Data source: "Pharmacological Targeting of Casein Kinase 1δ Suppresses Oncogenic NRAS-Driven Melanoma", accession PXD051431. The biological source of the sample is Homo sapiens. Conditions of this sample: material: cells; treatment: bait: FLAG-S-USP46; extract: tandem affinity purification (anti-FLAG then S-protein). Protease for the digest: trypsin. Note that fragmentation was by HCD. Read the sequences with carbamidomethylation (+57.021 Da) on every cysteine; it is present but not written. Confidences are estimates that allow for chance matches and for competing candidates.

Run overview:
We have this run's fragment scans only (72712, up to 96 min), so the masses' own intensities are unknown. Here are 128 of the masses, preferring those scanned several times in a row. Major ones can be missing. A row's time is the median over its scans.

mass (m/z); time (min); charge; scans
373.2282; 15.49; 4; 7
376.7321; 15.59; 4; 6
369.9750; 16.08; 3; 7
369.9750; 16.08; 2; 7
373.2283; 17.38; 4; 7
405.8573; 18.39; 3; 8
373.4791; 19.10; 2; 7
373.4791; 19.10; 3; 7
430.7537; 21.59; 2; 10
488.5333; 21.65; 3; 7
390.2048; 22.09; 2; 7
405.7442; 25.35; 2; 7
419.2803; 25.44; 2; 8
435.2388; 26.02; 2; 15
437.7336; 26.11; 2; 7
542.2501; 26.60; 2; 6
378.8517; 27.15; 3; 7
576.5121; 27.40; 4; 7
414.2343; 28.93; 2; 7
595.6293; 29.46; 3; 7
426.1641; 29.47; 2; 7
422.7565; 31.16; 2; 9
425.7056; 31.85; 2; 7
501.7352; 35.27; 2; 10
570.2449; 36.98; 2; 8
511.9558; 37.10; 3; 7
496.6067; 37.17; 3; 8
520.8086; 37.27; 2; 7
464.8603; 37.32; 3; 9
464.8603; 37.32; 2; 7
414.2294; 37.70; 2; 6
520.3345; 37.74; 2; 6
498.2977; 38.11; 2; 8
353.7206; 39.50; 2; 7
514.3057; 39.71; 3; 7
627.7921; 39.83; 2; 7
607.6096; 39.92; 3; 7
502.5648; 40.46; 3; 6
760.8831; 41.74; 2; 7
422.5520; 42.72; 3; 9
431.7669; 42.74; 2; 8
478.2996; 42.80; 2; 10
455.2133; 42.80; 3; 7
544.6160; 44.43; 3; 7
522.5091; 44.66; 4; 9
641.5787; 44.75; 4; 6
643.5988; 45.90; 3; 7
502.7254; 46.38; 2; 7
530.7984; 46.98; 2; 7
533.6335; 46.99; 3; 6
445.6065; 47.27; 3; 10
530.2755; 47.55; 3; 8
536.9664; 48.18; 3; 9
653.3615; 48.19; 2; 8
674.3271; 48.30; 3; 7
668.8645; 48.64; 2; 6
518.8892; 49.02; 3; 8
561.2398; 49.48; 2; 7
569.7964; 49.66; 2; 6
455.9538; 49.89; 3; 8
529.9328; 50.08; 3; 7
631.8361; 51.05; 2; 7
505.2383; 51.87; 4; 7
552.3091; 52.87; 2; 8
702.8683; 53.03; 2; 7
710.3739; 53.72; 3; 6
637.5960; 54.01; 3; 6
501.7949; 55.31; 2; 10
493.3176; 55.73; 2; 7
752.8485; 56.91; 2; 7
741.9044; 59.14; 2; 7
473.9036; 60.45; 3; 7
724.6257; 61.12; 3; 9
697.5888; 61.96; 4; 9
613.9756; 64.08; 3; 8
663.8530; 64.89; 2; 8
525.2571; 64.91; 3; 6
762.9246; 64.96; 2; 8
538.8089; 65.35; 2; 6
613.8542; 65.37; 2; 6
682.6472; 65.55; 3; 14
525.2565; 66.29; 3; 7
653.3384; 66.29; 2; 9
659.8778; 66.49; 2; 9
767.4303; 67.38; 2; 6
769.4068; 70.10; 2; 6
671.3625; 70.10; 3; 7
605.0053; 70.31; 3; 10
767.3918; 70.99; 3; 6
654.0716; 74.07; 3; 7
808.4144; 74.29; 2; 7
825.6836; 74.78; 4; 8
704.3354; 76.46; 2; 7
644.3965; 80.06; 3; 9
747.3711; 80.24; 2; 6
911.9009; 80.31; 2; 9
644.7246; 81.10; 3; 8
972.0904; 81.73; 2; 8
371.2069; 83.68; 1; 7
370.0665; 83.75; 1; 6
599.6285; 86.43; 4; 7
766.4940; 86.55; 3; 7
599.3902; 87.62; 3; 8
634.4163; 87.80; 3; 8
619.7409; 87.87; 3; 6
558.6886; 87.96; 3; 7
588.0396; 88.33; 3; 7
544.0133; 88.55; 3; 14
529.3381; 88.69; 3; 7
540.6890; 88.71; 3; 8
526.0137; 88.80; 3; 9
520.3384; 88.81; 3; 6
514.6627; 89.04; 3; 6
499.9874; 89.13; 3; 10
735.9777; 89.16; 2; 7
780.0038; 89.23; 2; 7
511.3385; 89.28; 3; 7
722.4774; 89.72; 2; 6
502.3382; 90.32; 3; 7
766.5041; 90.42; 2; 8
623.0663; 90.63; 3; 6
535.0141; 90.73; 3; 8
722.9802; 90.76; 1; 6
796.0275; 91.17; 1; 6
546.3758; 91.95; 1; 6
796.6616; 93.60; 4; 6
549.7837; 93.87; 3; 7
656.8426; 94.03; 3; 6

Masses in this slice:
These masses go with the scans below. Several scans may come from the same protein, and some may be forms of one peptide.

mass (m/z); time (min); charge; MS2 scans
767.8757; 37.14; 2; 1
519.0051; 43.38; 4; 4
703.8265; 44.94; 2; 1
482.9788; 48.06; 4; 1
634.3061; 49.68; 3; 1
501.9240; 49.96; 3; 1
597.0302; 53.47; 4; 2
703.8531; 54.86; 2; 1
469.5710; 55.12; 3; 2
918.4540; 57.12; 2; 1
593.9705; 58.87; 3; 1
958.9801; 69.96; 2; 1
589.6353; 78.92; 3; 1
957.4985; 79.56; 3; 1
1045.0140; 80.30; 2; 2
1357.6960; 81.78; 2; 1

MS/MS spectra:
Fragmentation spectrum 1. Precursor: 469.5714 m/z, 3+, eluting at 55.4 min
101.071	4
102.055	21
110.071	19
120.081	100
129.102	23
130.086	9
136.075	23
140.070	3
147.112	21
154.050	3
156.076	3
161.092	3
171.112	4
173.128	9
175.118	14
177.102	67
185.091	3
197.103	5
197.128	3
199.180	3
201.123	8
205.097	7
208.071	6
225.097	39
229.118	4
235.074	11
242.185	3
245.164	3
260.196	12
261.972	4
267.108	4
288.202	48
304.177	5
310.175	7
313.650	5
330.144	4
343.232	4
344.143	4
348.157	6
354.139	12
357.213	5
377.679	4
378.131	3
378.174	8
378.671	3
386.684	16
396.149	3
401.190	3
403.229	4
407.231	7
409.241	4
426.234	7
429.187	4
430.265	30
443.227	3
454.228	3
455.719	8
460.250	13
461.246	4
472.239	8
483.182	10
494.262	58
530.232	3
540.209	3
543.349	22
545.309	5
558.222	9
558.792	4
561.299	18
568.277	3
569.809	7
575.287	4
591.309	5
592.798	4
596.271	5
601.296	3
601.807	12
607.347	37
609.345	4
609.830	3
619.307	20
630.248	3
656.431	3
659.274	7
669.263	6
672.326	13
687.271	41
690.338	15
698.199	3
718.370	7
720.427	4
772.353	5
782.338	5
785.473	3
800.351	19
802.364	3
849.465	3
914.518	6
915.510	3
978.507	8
Ranking:
  GFSHEEILSM[Oxidation]LK (prob. 99%)
Fragment matches: 147.112 y1 +K, 260.196 y2 +L, 407.231 y3 +M[Oxidation], 494.262 y4 +S, 607.347 y5 +L, 304.177 y5^2, 720.427 y6 +I, 849.465 y7 +E, 978.507 y8 +E, 601.807 y10^2 +SH, 205.097 b2 +GF, 429.187 b4 +SH, 687.271 b6 +EE, 344.143 b6^2, 800.351 b7 +I, 129.102 y1-18, 130.086 y1-17, 242.185 y2-18, 343.232 y3-64, 430.265 y4-64, 543.349 y5-64, 656.431 y6-64, 785.473 y7-64, 914.518 y8-64, 569.809 y10-64^2, 592.798 y10-18^2, 669.263 b6-18, 782.338 b7-18, 177.102 a2, 401.190 a4, 659.274 a6, 173.128 LS-28 internal, 197.103 SH-28 internal, 201.123 LS internal, 225.097 SH internal, 235.074 SM[Oxidation] internal, 267.108 HE internal, 348.157 LSM[Oxidation] internal, 354.139 SHE internal, 396.149 HEE internal, 483.182 SHEE internal, 102.055 E immonium, 110.071 H immonium, 120.081 F immonium

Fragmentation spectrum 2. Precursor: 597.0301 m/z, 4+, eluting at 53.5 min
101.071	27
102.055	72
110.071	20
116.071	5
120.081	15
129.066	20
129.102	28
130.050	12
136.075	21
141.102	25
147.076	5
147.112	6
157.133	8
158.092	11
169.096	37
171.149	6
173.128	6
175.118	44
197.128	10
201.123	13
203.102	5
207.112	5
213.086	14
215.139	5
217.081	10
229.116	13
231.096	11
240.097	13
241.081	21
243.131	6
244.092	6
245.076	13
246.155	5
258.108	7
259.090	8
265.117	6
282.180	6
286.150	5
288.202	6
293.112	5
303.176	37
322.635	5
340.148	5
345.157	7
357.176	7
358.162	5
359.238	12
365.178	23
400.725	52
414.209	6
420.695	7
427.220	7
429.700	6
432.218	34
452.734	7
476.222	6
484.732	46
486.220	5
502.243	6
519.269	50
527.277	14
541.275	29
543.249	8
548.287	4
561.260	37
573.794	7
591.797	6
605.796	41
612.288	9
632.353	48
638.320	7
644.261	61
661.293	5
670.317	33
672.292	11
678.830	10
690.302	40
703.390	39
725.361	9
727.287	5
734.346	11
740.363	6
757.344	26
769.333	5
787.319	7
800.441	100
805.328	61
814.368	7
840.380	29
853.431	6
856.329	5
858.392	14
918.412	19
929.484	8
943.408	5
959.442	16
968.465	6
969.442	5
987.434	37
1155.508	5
Ranking:
  KM[Oxidation]QAHIQDLEEQLDEEEGAR (prob. 99%)
Fragment matches: 175.118 y1 +R, 246.155 y2 +A, 303.176 y3 +G, 432.218 y4 +E, 561.260 y5 +E, 690.302 y6 +E, 805.328 y7 +D, 918.412 y8 +L, 612.288 b5, 853.431 b7 +IQ, 427.220 b7^2, 968.465 b8 +D, 484.732 b8^2, 541.275 b9^2 +L, 605.796 b10^2 +E, 670.317 b11^2 +E, 734.346 b12^2 +Q, 158.092 y1-17, 286.150 y3-17, 414.209 y4-18, 543.249 y5-18, 672.292 y6-18, 787.319 y7-18, 229.116 b4-18^2, 476.222 b8-17^2, 240.097 EGA-18 internal, 258.108 EGA internal, 340.148 DLE-18 internal, 357.176 IQD internal, 358.162 DLE internal, 486.220 QDLE internal, 101.071 Q immonium, 102.055 E immonium, 110.071 H immonium
Likely co-fragmented peptide: AGDREDITEPAICALR, 3+, precursor 596.30. Ions: 129.066 b2, 244.092 b3, 288.202 y2, 359.238 y3, 519.269 y4, 632.353 y5, 644.261 b6, 703.390 y6, 757.344 b7, 800.441 y7, 858.392 b8, 929.484 y8, 987.434 b9

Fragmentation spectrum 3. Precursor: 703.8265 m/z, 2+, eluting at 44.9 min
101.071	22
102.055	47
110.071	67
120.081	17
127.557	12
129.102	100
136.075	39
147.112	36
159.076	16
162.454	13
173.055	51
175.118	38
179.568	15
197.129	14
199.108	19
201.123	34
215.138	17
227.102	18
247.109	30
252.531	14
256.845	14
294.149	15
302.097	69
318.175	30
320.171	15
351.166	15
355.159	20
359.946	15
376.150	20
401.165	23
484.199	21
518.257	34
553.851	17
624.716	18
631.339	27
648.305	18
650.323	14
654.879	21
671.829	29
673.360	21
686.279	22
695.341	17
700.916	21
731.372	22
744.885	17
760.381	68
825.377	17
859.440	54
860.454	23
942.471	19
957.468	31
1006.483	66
Ranking:
  GDEVM[Oxidation]VELAENGK (prob. 99%)
Fragment matches: 147.112 y1 +K, 318.175 y3 +NG, 518.257 y5 +AE, 631.339 y6 +L, 760.381 y7 +E, 1006.483 y9 +M[Oxidation]V, 173.055 b2 +GD, 302.097 b3 +E, 401.165 b4 +V, 129.102 y1-18, 484.199 b5-64, 671.829 p-64^2, 376.150 EVM[Oxidation] internal, 102.055 E immonium

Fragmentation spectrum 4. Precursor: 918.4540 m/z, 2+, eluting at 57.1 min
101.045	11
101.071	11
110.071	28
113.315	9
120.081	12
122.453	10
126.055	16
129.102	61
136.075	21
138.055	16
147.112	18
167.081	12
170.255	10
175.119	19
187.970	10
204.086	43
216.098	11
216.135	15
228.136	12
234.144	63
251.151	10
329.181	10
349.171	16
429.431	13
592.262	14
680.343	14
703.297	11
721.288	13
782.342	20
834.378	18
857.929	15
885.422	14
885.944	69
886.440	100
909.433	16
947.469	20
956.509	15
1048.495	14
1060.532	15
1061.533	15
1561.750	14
Ranking:
  KM[Oxidation]EEEILLLEDQN[Deamidated]SK (prob. 98%)
Fragment matches: 147.112 y1 +K, 234.144 y2 +S, 349.171 y3 +N[Deamidated], 592.262 y5 +DQ, 721.288 y6 +E, 834.378 y7 +L, 947.469 y8 +L, 1060.532 y9 +L, 680.343 b11^2, 129.102 y1-18, 216.135 y2-18, 703.297 y6-18, 909.433 p-18^2, 101.071 Q immonium, 1061.533 y9 M+1

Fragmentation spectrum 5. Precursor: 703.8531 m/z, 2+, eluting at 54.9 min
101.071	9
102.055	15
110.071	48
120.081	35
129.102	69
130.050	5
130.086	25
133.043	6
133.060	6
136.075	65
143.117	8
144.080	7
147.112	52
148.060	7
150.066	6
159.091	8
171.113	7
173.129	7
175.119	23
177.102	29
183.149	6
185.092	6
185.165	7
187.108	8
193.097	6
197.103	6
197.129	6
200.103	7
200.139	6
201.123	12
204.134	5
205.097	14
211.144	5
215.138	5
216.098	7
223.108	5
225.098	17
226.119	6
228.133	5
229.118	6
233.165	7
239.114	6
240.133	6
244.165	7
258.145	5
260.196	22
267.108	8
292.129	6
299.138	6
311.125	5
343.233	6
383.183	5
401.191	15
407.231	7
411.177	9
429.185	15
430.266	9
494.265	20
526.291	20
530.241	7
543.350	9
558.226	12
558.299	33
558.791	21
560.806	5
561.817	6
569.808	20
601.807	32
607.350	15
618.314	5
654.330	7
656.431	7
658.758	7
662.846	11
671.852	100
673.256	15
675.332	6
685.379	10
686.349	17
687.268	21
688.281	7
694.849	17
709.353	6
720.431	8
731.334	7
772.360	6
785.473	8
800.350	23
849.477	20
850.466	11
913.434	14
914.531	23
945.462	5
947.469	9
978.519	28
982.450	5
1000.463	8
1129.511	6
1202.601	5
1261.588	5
The same neutral mass as scan 1, in a different charge state. Shared peaks include scan 1's y2, y3, y4, y5, y6, y7, y8 and y10^2.
Ranking:
  GFSHEEILSM[Oxidation]LK (prob. 99%)
Fragment matches: 147.112 y1 +K, 260.196 y2 +L, 407.231 y3 +M[Oxidation], 494.265 y4 +S, 607.350 y5 +L, 720.431 y6 +I, 849.477 y7 +E, 978.519 y8 +E, 558.299 y9^2 +H, 1202.601 y10 +S, 601.807 y10^2, 675.332 y11^2 +F, 205.097 b2 +GF, 292.129 b3 +S, 429.185 b4 +H, 558.226 b5 +E, 687.268 b6 +E, 800.350 b7 +I, 913.434 b8 +L, 1000.463 b9 +S, 129.102 y1-18, 130.086 y1-17, 343.233 y3-64, 430.266 y4-64, 543.350 y5-64, 656.431 y6-64, 785.473 y7-64, 526.291 y9-64^2, 569.808 y10-64^2, 411.177 b4-18, 982.450 b9-18, 1129.511 b10-18, 177.102 a2, 401.191 a4, 772.360 a7, 671.852 p-64^2, 694.849 p-18^2, 102.055 E immonium, 110.071 H immonium, 120.081 F immonium

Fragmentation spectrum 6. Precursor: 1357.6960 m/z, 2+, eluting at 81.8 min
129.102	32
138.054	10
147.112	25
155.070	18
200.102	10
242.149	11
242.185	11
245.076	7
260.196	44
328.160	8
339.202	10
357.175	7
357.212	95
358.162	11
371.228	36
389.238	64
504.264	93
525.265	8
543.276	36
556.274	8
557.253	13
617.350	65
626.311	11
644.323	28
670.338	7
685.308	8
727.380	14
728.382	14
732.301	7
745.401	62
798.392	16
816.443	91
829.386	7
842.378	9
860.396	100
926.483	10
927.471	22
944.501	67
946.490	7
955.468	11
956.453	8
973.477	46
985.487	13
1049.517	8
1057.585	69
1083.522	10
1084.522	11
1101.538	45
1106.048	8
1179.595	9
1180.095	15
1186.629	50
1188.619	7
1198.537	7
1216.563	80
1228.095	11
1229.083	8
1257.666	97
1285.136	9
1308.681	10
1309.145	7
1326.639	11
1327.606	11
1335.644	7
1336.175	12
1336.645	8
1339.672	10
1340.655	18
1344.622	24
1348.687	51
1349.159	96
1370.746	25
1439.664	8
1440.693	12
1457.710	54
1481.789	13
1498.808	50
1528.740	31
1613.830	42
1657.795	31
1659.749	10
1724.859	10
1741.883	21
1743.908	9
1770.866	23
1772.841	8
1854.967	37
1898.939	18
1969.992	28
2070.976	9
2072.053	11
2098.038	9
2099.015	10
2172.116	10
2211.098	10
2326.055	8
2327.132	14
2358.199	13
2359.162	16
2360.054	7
Ranking:
  KLDGETTDLQDQIAELQAQIDELK (prob. 99%)
Fragment matches: 147.112 y1 +K, 260.196 y2 +L, 389.238 y3 +E, 504.264 y4 +D, 617.350 y5 +I, 745.401 y6 +Q, 816.443 y7 +A, 944.501 y8 +Q, 1057.585 y9 +L, 1186.629 y10 +E, 1257.666 y11 +A, 1370.746 y12 +I, 1498.808 y13 +Q, 1613.830 y14 +D, 1741.883 y15 +Q, 1854.967 y16 +L, 2172.116 y19 +TTD, 1179.595 y21^2 +GE, 242.185 b2 +KL, 357.212 b3 +D, 543.276 b5 +GE, 644.323 b6 +T, 860.396 b8 +TD, 973.477 b9 +L, 1101.538 b10 +Q, 1216.563 b11 +D, 1344.622 b12 +Q, 1457.710 b13 +I, 1528.740 b14 +A, 1657.795 b15 +E, 829.386 b15^2, 1770.866 b16 +L, 1898.939 b17 +Q, 985.487 b18^2 +A, 2098.038 b19 +Q, 1049.517 b19^2, 2211.098 b20 +I, 1106.048 b20^2, 1228.095 b22^2 +DE, 129.102 y1-18, 371.228 y3-18, 728.382 y6-17, 926.483 y8-18, 927.471 y8-17, 1481.789 y13-17, 1724.859 y15-17, 1285.136 y23-17^2, 339.202 b3-18, 525.265 b5-18, 626.311 b6-18, 842.378 b8-18, 955.468 b9-18, 956.453 b9-17, 1083.522 b10-18, 1084.522 b10-17, 1327.606 b12-17, 1440.693 b13-17, 1348.687 p-18^2, 1349.159 p-17^2, 200.102 QA internal, 242.149 LQ internal, 245.076 DE internal, 328.160 QAQ internal, 357.175 DLQ internal, 358.162 IDE internal, 1180.095 y21^2 M+1

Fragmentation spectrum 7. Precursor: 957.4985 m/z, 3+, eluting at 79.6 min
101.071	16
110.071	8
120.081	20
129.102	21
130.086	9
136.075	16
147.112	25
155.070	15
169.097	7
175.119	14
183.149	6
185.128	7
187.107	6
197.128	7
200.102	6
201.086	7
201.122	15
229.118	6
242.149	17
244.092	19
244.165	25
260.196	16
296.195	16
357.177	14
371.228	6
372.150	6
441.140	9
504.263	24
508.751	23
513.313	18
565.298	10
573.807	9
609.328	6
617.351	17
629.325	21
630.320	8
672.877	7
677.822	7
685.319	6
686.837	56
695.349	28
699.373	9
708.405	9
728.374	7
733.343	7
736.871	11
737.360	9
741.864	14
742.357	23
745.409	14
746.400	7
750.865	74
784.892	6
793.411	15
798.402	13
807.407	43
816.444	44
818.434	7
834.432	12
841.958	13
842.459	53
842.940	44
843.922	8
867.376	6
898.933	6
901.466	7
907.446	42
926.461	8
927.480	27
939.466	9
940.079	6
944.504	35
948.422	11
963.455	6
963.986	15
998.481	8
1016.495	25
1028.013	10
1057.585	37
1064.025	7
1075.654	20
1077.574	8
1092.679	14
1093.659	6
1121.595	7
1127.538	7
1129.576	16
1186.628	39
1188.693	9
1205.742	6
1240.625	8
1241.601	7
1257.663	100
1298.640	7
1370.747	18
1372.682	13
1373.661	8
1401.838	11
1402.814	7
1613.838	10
Relative to scan 6, this peptide measures about 156.10 Da heavier. Shared peaks include scan 6's y4, y5, y6, y7, y8, y9, y10 and y12. Moved by the same mass: that scan's b3 to 513.313 (b4 here), b5 to 699.373 (b6 here), b8 to 1016.495 (b9 here), b9 to 1129.576 (b10 here), b11 to 1372.682 (b12 here).
Ranking:
  RKLDGETTDLQDQIAELQAQIDELK (prob. 99%)
Fragment matches: 147.112 y1 +K, 260.196 y2 +L, 504.263 y4 +DE, 617.351 y5 +I, 745.409 y6 +Q, 816.444 y7 +A, 944.504 y8 +Q, 1057.585 y9 +L, 1186.628 y10 +E, 1370.747 y12 +IA, 513.313 b4, 699.373 b6 +GE, 901.466 b8 +TT, 1016.495 b9 +D, 508.751 b9^2, 1129.576 b10 +L, 565.298 b10^2, 629.325 b11^2 +Q, 1372.682 b12 +D, 686.837 b12^2, 750.865 b13^2 +Q, 807.407 b14^2 +I, 842.940 b15^2 +A, 907.446 b16^2 +E, 963.986 b17^2 +L, 1028.013 b18^2 +Q, 1241.601 b22^2, 129.102 y1-18, 130.086 y1-17, 371.228 y3-18, 728.374 y6-17, 927.480 y8-17, 998.481 b9-18, 1240.625 b11-17, 677.822 b12-18^2, 741.864 b13-18^2, 742.357 b13-17^2, 798.402 b14-18^2, 898.933 b16-17^2, 185.128 IA internal, 200.102 QA internal, 201.086 AE internal, 201.122 LD-28 internal, 229.118 LD internal, 242.149 LQ internal, 244.092 QD internal, 357.177 DLQ internal, 372.150 QDQ internal, 101.071 Q immonium

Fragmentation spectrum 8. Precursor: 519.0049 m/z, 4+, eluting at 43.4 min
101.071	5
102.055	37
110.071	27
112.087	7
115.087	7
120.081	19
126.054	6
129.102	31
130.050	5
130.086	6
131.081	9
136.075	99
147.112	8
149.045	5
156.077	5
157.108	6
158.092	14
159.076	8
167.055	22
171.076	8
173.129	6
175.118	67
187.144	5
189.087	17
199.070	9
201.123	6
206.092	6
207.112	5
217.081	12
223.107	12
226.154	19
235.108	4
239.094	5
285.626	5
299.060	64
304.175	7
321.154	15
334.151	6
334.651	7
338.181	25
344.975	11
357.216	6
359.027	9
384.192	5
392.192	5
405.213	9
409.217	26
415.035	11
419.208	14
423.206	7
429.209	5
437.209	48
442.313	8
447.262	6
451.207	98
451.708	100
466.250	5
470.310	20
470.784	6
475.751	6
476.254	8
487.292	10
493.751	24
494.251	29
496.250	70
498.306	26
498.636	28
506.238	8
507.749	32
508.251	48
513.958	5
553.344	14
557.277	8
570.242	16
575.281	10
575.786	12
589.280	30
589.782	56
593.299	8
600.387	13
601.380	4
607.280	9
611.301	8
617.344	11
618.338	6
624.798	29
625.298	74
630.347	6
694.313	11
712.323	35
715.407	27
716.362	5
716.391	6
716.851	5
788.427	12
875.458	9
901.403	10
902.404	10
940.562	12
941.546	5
Ranking:
  RHEM[Oxidation]PPHIYAISESAYR (prob. 99%)
Fragment matches: 175.118 y1 +R, 338.181 y2 +Y, 409.217 y3 +A, 496.250 y4 +S, 625.298 y5 +E, 712.323 y6 +S, 423.206 b3 +RHE, 570.242 b4 +M[Oxidation], 285.626 b4^2, 334.151 b5^2 +P, 901.403 b7 +PH, 451.207 b7^2, 507.749 b8^2 +I, 589.280 b9^2 +Y, 624.798 b10^2 +A, 157.108 y1-18, 158.092 y1-17, 321.154 y2-17, 392.192 y3-17, 607.280 y5-18, 694.313 y6-18, 131.081 SA-28 internal, 159.076 SA internal, 173.129 IS-28 internal, 189.087 SE-28 internal, 199.070 SE-18 internal, 201.123 IS internal, 207.112 YA-28 internal, 217.081 SE internal, 235.108 YA internal, 102.055 E immonium, 110.071 H immonium, 112.087 R-17 immonium, 136.075 Y immonium, 451.708 b7^2 M+1, 902.404 b7 M+1

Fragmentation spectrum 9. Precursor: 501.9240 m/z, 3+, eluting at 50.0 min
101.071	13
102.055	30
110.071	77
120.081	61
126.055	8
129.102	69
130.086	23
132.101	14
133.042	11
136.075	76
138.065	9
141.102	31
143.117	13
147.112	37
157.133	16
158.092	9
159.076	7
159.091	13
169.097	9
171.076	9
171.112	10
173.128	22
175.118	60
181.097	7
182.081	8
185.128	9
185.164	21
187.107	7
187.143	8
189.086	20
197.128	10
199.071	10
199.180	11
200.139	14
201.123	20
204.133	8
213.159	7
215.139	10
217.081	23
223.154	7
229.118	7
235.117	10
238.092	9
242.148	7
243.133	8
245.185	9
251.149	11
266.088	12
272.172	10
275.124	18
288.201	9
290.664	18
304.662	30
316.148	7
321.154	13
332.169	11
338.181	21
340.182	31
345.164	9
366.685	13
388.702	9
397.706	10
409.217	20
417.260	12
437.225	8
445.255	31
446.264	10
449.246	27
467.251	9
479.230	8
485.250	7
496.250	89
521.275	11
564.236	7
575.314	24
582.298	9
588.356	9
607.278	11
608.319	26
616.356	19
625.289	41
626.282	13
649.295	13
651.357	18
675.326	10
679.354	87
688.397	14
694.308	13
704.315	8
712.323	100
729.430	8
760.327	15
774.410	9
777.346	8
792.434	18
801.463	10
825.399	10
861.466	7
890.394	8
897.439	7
Relative to scan 8, this peptide measures about 569.24 Da lighter. Recurring here: scan 8's y1, y2, y3, y4, y5 and y6. Shifted by that mass, divided by the ion's charge: that scan's b7 to 332.169 (b3 here), b9^2 to 304.662 (b5^2 here), b10^2 to 340.182 (b6^2 here).
Ranking:
  PPHIYAISESAYR (prob. 99%)
Fragment matches: 175.118 y1 +R, 338.181 y2 +Y, 409.217 y3 +A, 496.250 y4 +S, 625.289 y5 +E, 712.323 y6 +S, 825.399 y7 +I, 332.169 b3 +PPH, 445.255 b4 +I, 608.319 b5 +Y, 304.662 b5^2, 679.354 b6 +A, 340.182 b6^2, 792.434 b7 +I, 158.092 y1-17, 321.154 y2-17, 607.278 y5-18, 694.308 y6-18, 861.466 b8-18, 417.260 a4, 651.357 a6, 157.133 AI-28 internal, 159.076 SA internal, 173.128 IS-28 internal, 185.128 AI internal, 189.086 SE-28 internal, 199.071 SE-18 internal, 201.123 IS internal, 217.081 SE internal, 223.154 HI-28 internal, 235.117 PH internal, 251.149 HI internal, 485.250 HIYA internal, 582.298 PHIYA internal, 102.055 E immonium, 110.071 H immonium, 136.075 Y immonium

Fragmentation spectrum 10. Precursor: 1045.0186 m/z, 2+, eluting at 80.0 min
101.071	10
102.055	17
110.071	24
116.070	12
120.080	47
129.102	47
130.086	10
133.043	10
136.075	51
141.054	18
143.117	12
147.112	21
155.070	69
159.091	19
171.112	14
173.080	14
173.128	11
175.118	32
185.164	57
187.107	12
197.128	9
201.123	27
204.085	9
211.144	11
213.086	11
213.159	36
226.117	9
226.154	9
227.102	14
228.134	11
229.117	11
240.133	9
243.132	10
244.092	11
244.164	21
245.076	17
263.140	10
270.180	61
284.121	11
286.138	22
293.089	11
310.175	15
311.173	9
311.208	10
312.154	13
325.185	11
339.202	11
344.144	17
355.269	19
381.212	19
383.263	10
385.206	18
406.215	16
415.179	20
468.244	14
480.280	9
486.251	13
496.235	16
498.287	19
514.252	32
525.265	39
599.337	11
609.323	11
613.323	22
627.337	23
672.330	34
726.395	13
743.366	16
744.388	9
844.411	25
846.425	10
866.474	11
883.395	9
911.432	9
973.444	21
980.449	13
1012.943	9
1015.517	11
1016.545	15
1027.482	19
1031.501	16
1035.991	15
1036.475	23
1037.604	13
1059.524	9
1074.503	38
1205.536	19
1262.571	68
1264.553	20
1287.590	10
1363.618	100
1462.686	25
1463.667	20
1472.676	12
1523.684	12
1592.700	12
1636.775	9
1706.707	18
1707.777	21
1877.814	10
Ranking:
  IVGLDQ[Deamidated]VTGMTETAFGSAYK (prob. 90%)
  IVGLDQVTGMTETAFGSAYK with an M+1 precursor (prob. 10%)
A deamidated peptide is hard to tell from a heavier isotope of the unmodified one.
Fragment matches (first sequence): 147.112 y1 +K, 310.175 y2 +Y, 381.212 y3 +A, 468.244 y4 +S, 525.265 y5 +G, 672.330 y6 +F, 743.366 y7 +A, 844.411 y8 +T, 973.444 y9 +E, 1074.503 y10 +T, 1205.536 y11 +M, 1262.571 y12 +G, 1363.618 y13 +T, 1462.686 y14 +V, 213.159 b2 +IV, 270.180 b3 +G, 383.263 b4 +L, 498.287 b5 +D, 627.337 b6 +Q[Deamidated], 726.395 b7 +V, 1015.517 b10 +TGM, 129.102 y1-18, 130.086 y1-17, 480.280 b5-18, 609.323 b6-18, 866.474 b9-18, 185.164 a2, 355.269 a4, 599.337 a6, 1035.991 p-18^2, 143.117 GL-28 internal, 171.112 GL internal, 173.128 VT-28 internal, 201.123 VT internal, 229.117 LD internal, 245.076 DQ[Deamidated] internal, 286.138 GLD internal, 344.144 DQ[Deamidated]V internal, 385.206 VGLD internal, 415.179 GLDQ[Deamidated] internal, 102.055 E immonium, 120.080 F immonium, 136.075 Y immonium

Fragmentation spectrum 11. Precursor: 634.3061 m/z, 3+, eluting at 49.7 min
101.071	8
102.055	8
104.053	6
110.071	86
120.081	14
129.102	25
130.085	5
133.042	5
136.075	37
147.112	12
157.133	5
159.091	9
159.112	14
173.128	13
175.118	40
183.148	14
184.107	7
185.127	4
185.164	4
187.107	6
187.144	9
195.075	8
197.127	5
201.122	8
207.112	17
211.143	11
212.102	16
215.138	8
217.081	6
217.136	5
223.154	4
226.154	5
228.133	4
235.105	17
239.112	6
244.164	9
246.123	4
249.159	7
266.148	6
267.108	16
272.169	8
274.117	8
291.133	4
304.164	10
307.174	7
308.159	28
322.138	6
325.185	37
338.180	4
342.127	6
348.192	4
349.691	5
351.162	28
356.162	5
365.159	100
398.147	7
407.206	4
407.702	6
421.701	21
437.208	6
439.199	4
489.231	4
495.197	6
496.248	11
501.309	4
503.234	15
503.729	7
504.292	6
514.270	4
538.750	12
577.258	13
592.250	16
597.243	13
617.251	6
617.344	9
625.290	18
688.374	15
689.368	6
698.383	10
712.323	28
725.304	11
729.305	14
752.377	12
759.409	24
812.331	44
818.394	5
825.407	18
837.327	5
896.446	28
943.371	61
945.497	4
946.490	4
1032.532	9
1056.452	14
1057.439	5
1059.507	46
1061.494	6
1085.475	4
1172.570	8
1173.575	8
Compared with scan 9, this peptide measures about 397.15 Da heavier. Shared peaks include scan 9's y1, y2, y4, y5, y6 and y7. Shifted by that mass, divided by the ion's charge: that scan's b3 to 729.305 (b6 here), b5^2 to 503.234 (b8^2 here), b6^2 to 538.750 (b9^2 here).
Ranking:
  HEMPPHIYAISESAYR (prob. 99%)
Fragment matches: 175.118 y1 +R, 338.180 y2 +Y, 496.248 y4 +SA, 625.290 y5 +E, 712.323 y6 +S, 825.407 y7 +I, 896.446 y8 +A, 1059.507 y9 +Y, 752.377 y13^2, 267.108 b2 +HE, 398.147 b3 +M, 495.197 b4 +P, 592.250 b5 +P, 729.305 b6 +H, 365.159 b6^2, 421.701 b7^2 +I, 503.234 b8^2 +Y, 538.750 b9^2 +A, 239.112 a2, 157.133 AI-28 internal, 173.128 IS-28 internal, 185.127 AI internal, 201.122 IS internal, 207.112 YA-28 internal, 217.081 SE internal, 235.105 YA internal, 322.138 SAY internal, 348.192 IYA internal, 102.055 E immonium, 104.053 M immonium, 110.071 H immonium, 136.075 Y immonium
Likely co-fragmented peptide: NPIMSQCFDR, 2+, precursor 634.28. Ions: 212.102 b2, 325.185 b3, 597.243 y4, 725.304 y5, 812.331 y6, 943.371 y7, 1056.452 y8

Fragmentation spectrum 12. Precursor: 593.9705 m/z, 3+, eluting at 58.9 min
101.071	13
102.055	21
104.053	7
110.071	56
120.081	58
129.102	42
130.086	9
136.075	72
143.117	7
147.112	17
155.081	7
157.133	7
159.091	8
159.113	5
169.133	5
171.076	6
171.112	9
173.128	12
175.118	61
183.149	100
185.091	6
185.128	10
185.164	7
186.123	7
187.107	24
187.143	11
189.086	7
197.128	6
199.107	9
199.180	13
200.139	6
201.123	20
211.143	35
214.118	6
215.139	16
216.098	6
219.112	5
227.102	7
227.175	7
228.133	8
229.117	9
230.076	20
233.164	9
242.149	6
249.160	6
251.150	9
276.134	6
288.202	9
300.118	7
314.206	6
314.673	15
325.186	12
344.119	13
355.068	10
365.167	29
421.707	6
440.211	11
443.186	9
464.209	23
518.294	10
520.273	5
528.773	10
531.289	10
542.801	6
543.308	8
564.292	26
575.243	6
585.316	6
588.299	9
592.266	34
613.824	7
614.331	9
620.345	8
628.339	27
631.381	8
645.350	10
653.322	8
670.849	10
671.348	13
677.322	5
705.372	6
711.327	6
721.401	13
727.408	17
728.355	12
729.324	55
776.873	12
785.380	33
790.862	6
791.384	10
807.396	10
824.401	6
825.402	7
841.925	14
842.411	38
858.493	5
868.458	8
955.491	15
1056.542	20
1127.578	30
Ranking:
  PLNDNVATLLHQSSDR (prob. 99%)
Fragment matches: 175.118 y1 +R, 464.209 y4 +SSD, 592.266 y5 +Q, 729.324 y6 +H, 365.167 y6^2, 842.411 y7 +L, 421.707 y7^2, 955.491 y8 +L, 1056.542 y9 +T, 528.773 y9^2, 1127.578 y10 +A, 564.292 y10^2, 613.824 y11^2 +V, 670.849 y12^2 +N, 728.355 y13^2 +D, 785.380 y14^2 +N, 841.925 y15^2 +L, 211.143 b2 +PL, 325.186 b3 +N, 440.211 b4 +D, 653.322 b6 +NV, 825.402 b8 +AT, 575.243 y5-17, 824.401 y7-18, 776.873 y14-17^2, 807.396 b8-18, 183.149 a2, 588.299 p-17^3, 143.117 VA-28 internal, 171.112 VA internal, 186.123 NV-28 internal, 187.143 TL-28 internal, 197.128 TL-18 internal, 199.180 LL-28 internal, 200.139 LN-28 internal, 214.118 NV internal, 215.139 TL internal, 216.098 QS internal, 227.175 LL internal, 228.133 LN internal, 230.076 ND internal, 251.150 LH internal, 344.119 NDN internal, 443.186 NDNV internal, 101.071 Q immonium, 110.071 H immonium, 614.331 y11^2 M+1, 671.348 y12^2 M+1

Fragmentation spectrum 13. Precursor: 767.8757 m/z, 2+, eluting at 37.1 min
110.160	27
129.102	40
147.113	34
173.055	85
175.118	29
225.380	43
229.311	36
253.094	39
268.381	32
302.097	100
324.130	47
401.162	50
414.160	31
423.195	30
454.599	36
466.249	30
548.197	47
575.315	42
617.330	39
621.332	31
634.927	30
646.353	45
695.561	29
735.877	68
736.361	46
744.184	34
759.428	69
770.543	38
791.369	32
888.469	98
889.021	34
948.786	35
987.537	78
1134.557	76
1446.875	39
Against scan 3, this peptide measures about 128.10 Da heavier. Shared peaks include scan 3's b2, b3, b4 and y1. Moved by the same mass: scan 3's y5 to 646.353 (y6 here), y6 to 759.428 (y7 here), y7 to 888.469 (y8 here), y9 to 1134.557 (y10 here).
Ranking:
  GDEVM[Oxidation]VELAENGKK (prob. 99%)
Fragment matches: 147.113 y1 +K, 575.315 y5, 646.353 y6 +A, 759.428 y7 +L, 888.469 y8 +E, 987.537 y9 +V, 1134.557 y10 +M[Oxidation], 617.330 y11^2 +V, 173.055 b2 +GD, 302.097 b3 +E, 401.162 b4 +V, 548.197 b5 +M[Oxidation], 129.102 y1-18

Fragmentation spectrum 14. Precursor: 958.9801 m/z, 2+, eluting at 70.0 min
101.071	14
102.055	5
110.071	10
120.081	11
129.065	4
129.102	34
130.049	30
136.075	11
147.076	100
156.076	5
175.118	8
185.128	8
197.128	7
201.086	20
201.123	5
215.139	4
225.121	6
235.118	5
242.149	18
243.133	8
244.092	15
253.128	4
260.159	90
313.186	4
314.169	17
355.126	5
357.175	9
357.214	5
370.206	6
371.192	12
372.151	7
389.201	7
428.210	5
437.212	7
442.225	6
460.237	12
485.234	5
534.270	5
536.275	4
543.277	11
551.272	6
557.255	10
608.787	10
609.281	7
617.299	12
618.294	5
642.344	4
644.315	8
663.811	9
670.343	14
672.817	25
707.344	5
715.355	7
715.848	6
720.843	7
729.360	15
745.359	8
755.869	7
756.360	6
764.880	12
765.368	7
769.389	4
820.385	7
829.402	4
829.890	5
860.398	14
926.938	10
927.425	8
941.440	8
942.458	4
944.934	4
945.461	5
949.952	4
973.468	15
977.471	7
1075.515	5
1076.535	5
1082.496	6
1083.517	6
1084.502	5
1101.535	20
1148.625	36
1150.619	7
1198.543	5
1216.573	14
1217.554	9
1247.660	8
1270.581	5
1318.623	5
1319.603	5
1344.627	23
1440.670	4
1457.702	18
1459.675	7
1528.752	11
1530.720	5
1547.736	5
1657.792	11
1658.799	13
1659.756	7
Relative to scan 6, this peptide measures about 797.43 Da lighter. Recurring here: scan 6's b9, b10, b11, b12, b13, b14, b15 and b15^2. Moved by the same mass: scan 6's y9 to 260.159 (y2 here), y10 to 389.201 (y3 here), y11 to 460.237 (y4 here).
Ranking:
  KLDGETTDLQDQIAELQ (prob. 99%)
Fragment matches: 147.076 y1 +Q, 260.159 y2 +L, 389.201 y3 +E, 460.237 y4 +A, 357.214 b3 +KLD, 543.277 b5 +GE, 644.315 b6 +T, 745.359 b7 +T, 860.398 b8 +D, 973.468 b9 +L, 1101.535 b10 +Q, 551.272 b10^2, 1216.573 b11 +D, 608.787 b11^2, 1344.627 b12 +Q, 672.817 b12^2, 1457.702 b13 +I, 729.360 b13^2, 1528.752 b14 +A, 764.880 b14^2, 1657.792 b15 +E, 829.402 b15^2, 129.065 y1-18, 130.049 y1-17, 242.149 y2-18, 243.133 y2-17, 371.192 y3-18, 442.225 y4-18, 927.425 y8-17, 1083.517 b10-18, 1084.502 b10-17, 1198.543 b11-18, 663.811 b12-18^2, 1440.670 b13-17, 720.843 b13-17^2, 755.869 b14-18^2, 756.360 b14-17^2, 820.385 b15-18^2, 949.952 p-18^2, 185.128 IA internal, 201.086 AE internal, 244.092 QD internal, 313.186 QIA internal, 314.169 IAE internal, 357.175 DLQ internal, 372.151 QDQ internal, 428.210 DQIA internal, 485.234 LQDQ internal, 101.071 Q immonium, 102.055 E immonium, 1658.799 b15 M+1

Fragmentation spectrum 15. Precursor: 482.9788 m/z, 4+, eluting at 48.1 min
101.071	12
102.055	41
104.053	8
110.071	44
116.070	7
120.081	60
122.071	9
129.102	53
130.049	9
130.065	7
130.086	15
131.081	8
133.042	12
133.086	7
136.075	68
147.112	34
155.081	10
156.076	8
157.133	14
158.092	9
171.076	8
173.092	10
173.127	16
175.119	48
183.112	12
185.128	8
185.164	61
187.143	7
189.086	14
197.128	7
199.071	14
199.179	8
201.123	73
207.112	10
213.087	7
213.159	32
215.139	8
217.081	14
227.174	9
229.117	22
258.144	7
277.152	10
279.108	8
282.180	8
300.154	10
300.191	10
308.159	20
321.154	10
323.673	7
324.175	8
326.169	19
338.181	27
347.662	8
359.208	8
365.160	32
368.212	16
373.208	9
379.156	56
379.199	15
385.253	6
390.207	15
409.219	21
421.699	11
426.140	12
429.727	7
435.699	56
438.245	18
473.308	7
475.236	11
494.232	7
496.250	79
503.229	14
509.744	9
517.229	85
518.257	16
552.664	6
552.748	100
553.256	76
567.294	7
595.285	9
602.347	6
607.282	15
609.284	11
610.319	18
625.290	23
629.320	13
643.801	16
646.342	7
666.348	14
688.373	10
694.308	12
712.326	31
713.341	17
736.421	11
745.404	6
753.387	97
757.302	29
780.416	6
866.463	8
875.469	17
Compared with scan 11, the neutral mass is about 27.99 Da heavier. Shared peaks include that scan's y1, y2, y4, y5 and y6. Shifted by that mass, divided by the ion's charge: that scan's b3 to 426.140, b6 to 757.302, b6^2 to 379.156, b7^2 to 435.699, b8^2 to 517.229.
Ranking:
  [Formyl]-HEMPPHIYAISESAYR (prob. 85%)
Fragment matches: 175.119 y1 +R, 338.181 y2 +Y, 409.219 y3 +A, 496.250 y4 +S, 625.290 y5 +E, 712.326 y6 +S, 426.140 b3 +[Formyl]-HEM, 757.302 b6 +PPH, 379.156 b6^2, 435.699 b7^2 +I, 517.229 b8^2 +Y, 552.748 b9^2 +A, 609.284 b10^2 +I, 158.092 y1-17, 321.154 y2-17, 607.282 y5-18, 694.308 y6-18, 347.662 y6-18^2, 643.801 b11-18^2, 102.055 E immonium, 104.053 M immonium, 110.071 H immonium, 136.075 Y immonium

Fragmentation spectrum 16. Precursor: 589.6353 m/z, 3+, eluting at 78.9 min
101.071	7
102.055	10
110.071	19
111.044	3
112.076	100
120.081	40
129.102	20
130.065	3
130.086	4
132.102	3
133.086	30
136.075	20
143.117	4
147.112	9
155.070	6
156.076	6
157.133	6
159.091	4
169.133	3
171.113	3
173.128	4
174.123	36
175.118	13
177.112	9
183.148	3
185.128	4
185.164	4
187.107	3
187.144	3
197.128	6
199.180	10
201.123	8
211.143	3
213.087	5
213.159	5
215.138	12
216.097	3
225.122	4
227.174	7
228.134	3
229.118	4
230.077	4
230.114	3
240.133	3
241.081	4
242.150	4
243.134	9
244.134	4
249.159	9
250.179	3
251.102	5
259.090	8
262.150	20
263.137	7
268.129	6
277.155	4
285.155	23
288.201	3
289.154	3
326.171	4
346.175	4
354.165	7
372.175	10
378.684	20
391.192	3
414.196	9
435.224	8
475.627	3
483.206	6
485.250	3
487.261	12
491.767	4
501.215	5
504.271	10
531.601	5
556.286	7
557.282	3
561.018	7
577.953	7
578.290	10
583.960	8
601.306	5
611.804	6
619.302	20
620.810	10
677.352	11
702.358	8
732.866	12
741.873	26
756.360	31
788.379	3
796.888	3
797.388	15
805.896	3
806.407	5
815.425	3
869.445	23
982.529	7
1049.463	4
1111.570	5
Ranking:
  K[Formyl]QELEEILHDLESR (prob. 85%)
Fragment matches: 175.118 y1 +R, 262.150 y2 +S, 391.192 y3 +E, 504.271 y4 +L, 619.302 y5 +D, 756.360 y6 +H, 378.684 y6^2, 869.445 y7 +L, 435.224 y7^2, 982.529 y8 +I, 491.767 y8^2, 1111.570 y9 +E, 556.286 y9^2, 620.810 y10^2 +E, 677.352 y11^2 +L, 741.873 y12^2 +E, 805.896 y13^2 +Q, 285.155 b2 +K[Formyl]Q, 414.196 b3 +E, 796.888 b13^2, 611.804 y10-18^2, 732.866 y12-18^2, 797.388 y13-17^2, 268.129 b2-17, 788.379 b13-17^2, 129.102 a1, 583.960 p-17^3, 354.165 ELE-18 internal, 372.175 ELE internal, 501.215 ELEE internal, 101.071 Q immonium, 102.055 E immonium, 110.071 H immonium

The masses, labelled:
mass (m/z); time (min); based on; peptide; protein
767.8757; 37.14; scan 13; GDEVM[Oxidation]VELAENGKK; MYH10
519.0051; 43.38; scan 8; RHEM[Oxidation]PPHIYAISESAYR; MYH10
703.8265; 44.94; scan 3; GDEVM[Oxidation]VELAENGK; MYH10
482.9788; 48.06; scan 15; [Formyl]-HEMPPHIYAISESAYR; MYH10
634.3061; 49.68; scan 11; HEMPPHIYAISESAYR; MYH10
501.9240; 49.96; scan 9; PPHIYAISESAYR; MYH10
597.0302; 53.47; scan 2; KM[Oxidation]QAHIQDLEEQLDEEEGAR; MYH10
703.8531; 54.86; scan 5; GFSHEEILSM[Oxidation]LK; MYH10
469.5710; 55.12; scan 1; GFSHEEILSM[Oxidation]LK; MYH10
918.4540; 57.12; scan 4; KM[Oxidation]EEEILLLEDQN[Deamidated]SK; MYH10
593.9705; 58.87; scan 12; PLNDNVATLLHQSSDR; MYH10
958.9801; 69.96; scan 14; KLDGETTDLQDQIAELQ; MYH10
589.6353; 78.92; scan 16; K[Formyl]QELEEILHDLESR; MYH10
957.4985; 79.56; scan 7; RKLDGETTDLQDQIAELQAQIDELK; MYH10
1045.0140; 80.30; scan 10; IVGLDQ[Deamidated]VTGMTETAFGSAYK; MYH10
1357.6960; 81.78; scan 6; KLDGETTDLQDQIAELQAQIDELK; MYH10

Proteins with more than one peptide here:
- Scans 1, 2, 3, 4, 5, 6, 7, 8, 9, 10, 11, 12, 13, 14, 15 and 16: 14 peptides of Myosin-10 (MYH10, P35580). These scans cover residues 55-68, 147-163, 337-348, 598-613, 625-644, 917-930, 947-966, 982-996 and 1058-1082 of its 1976 residues.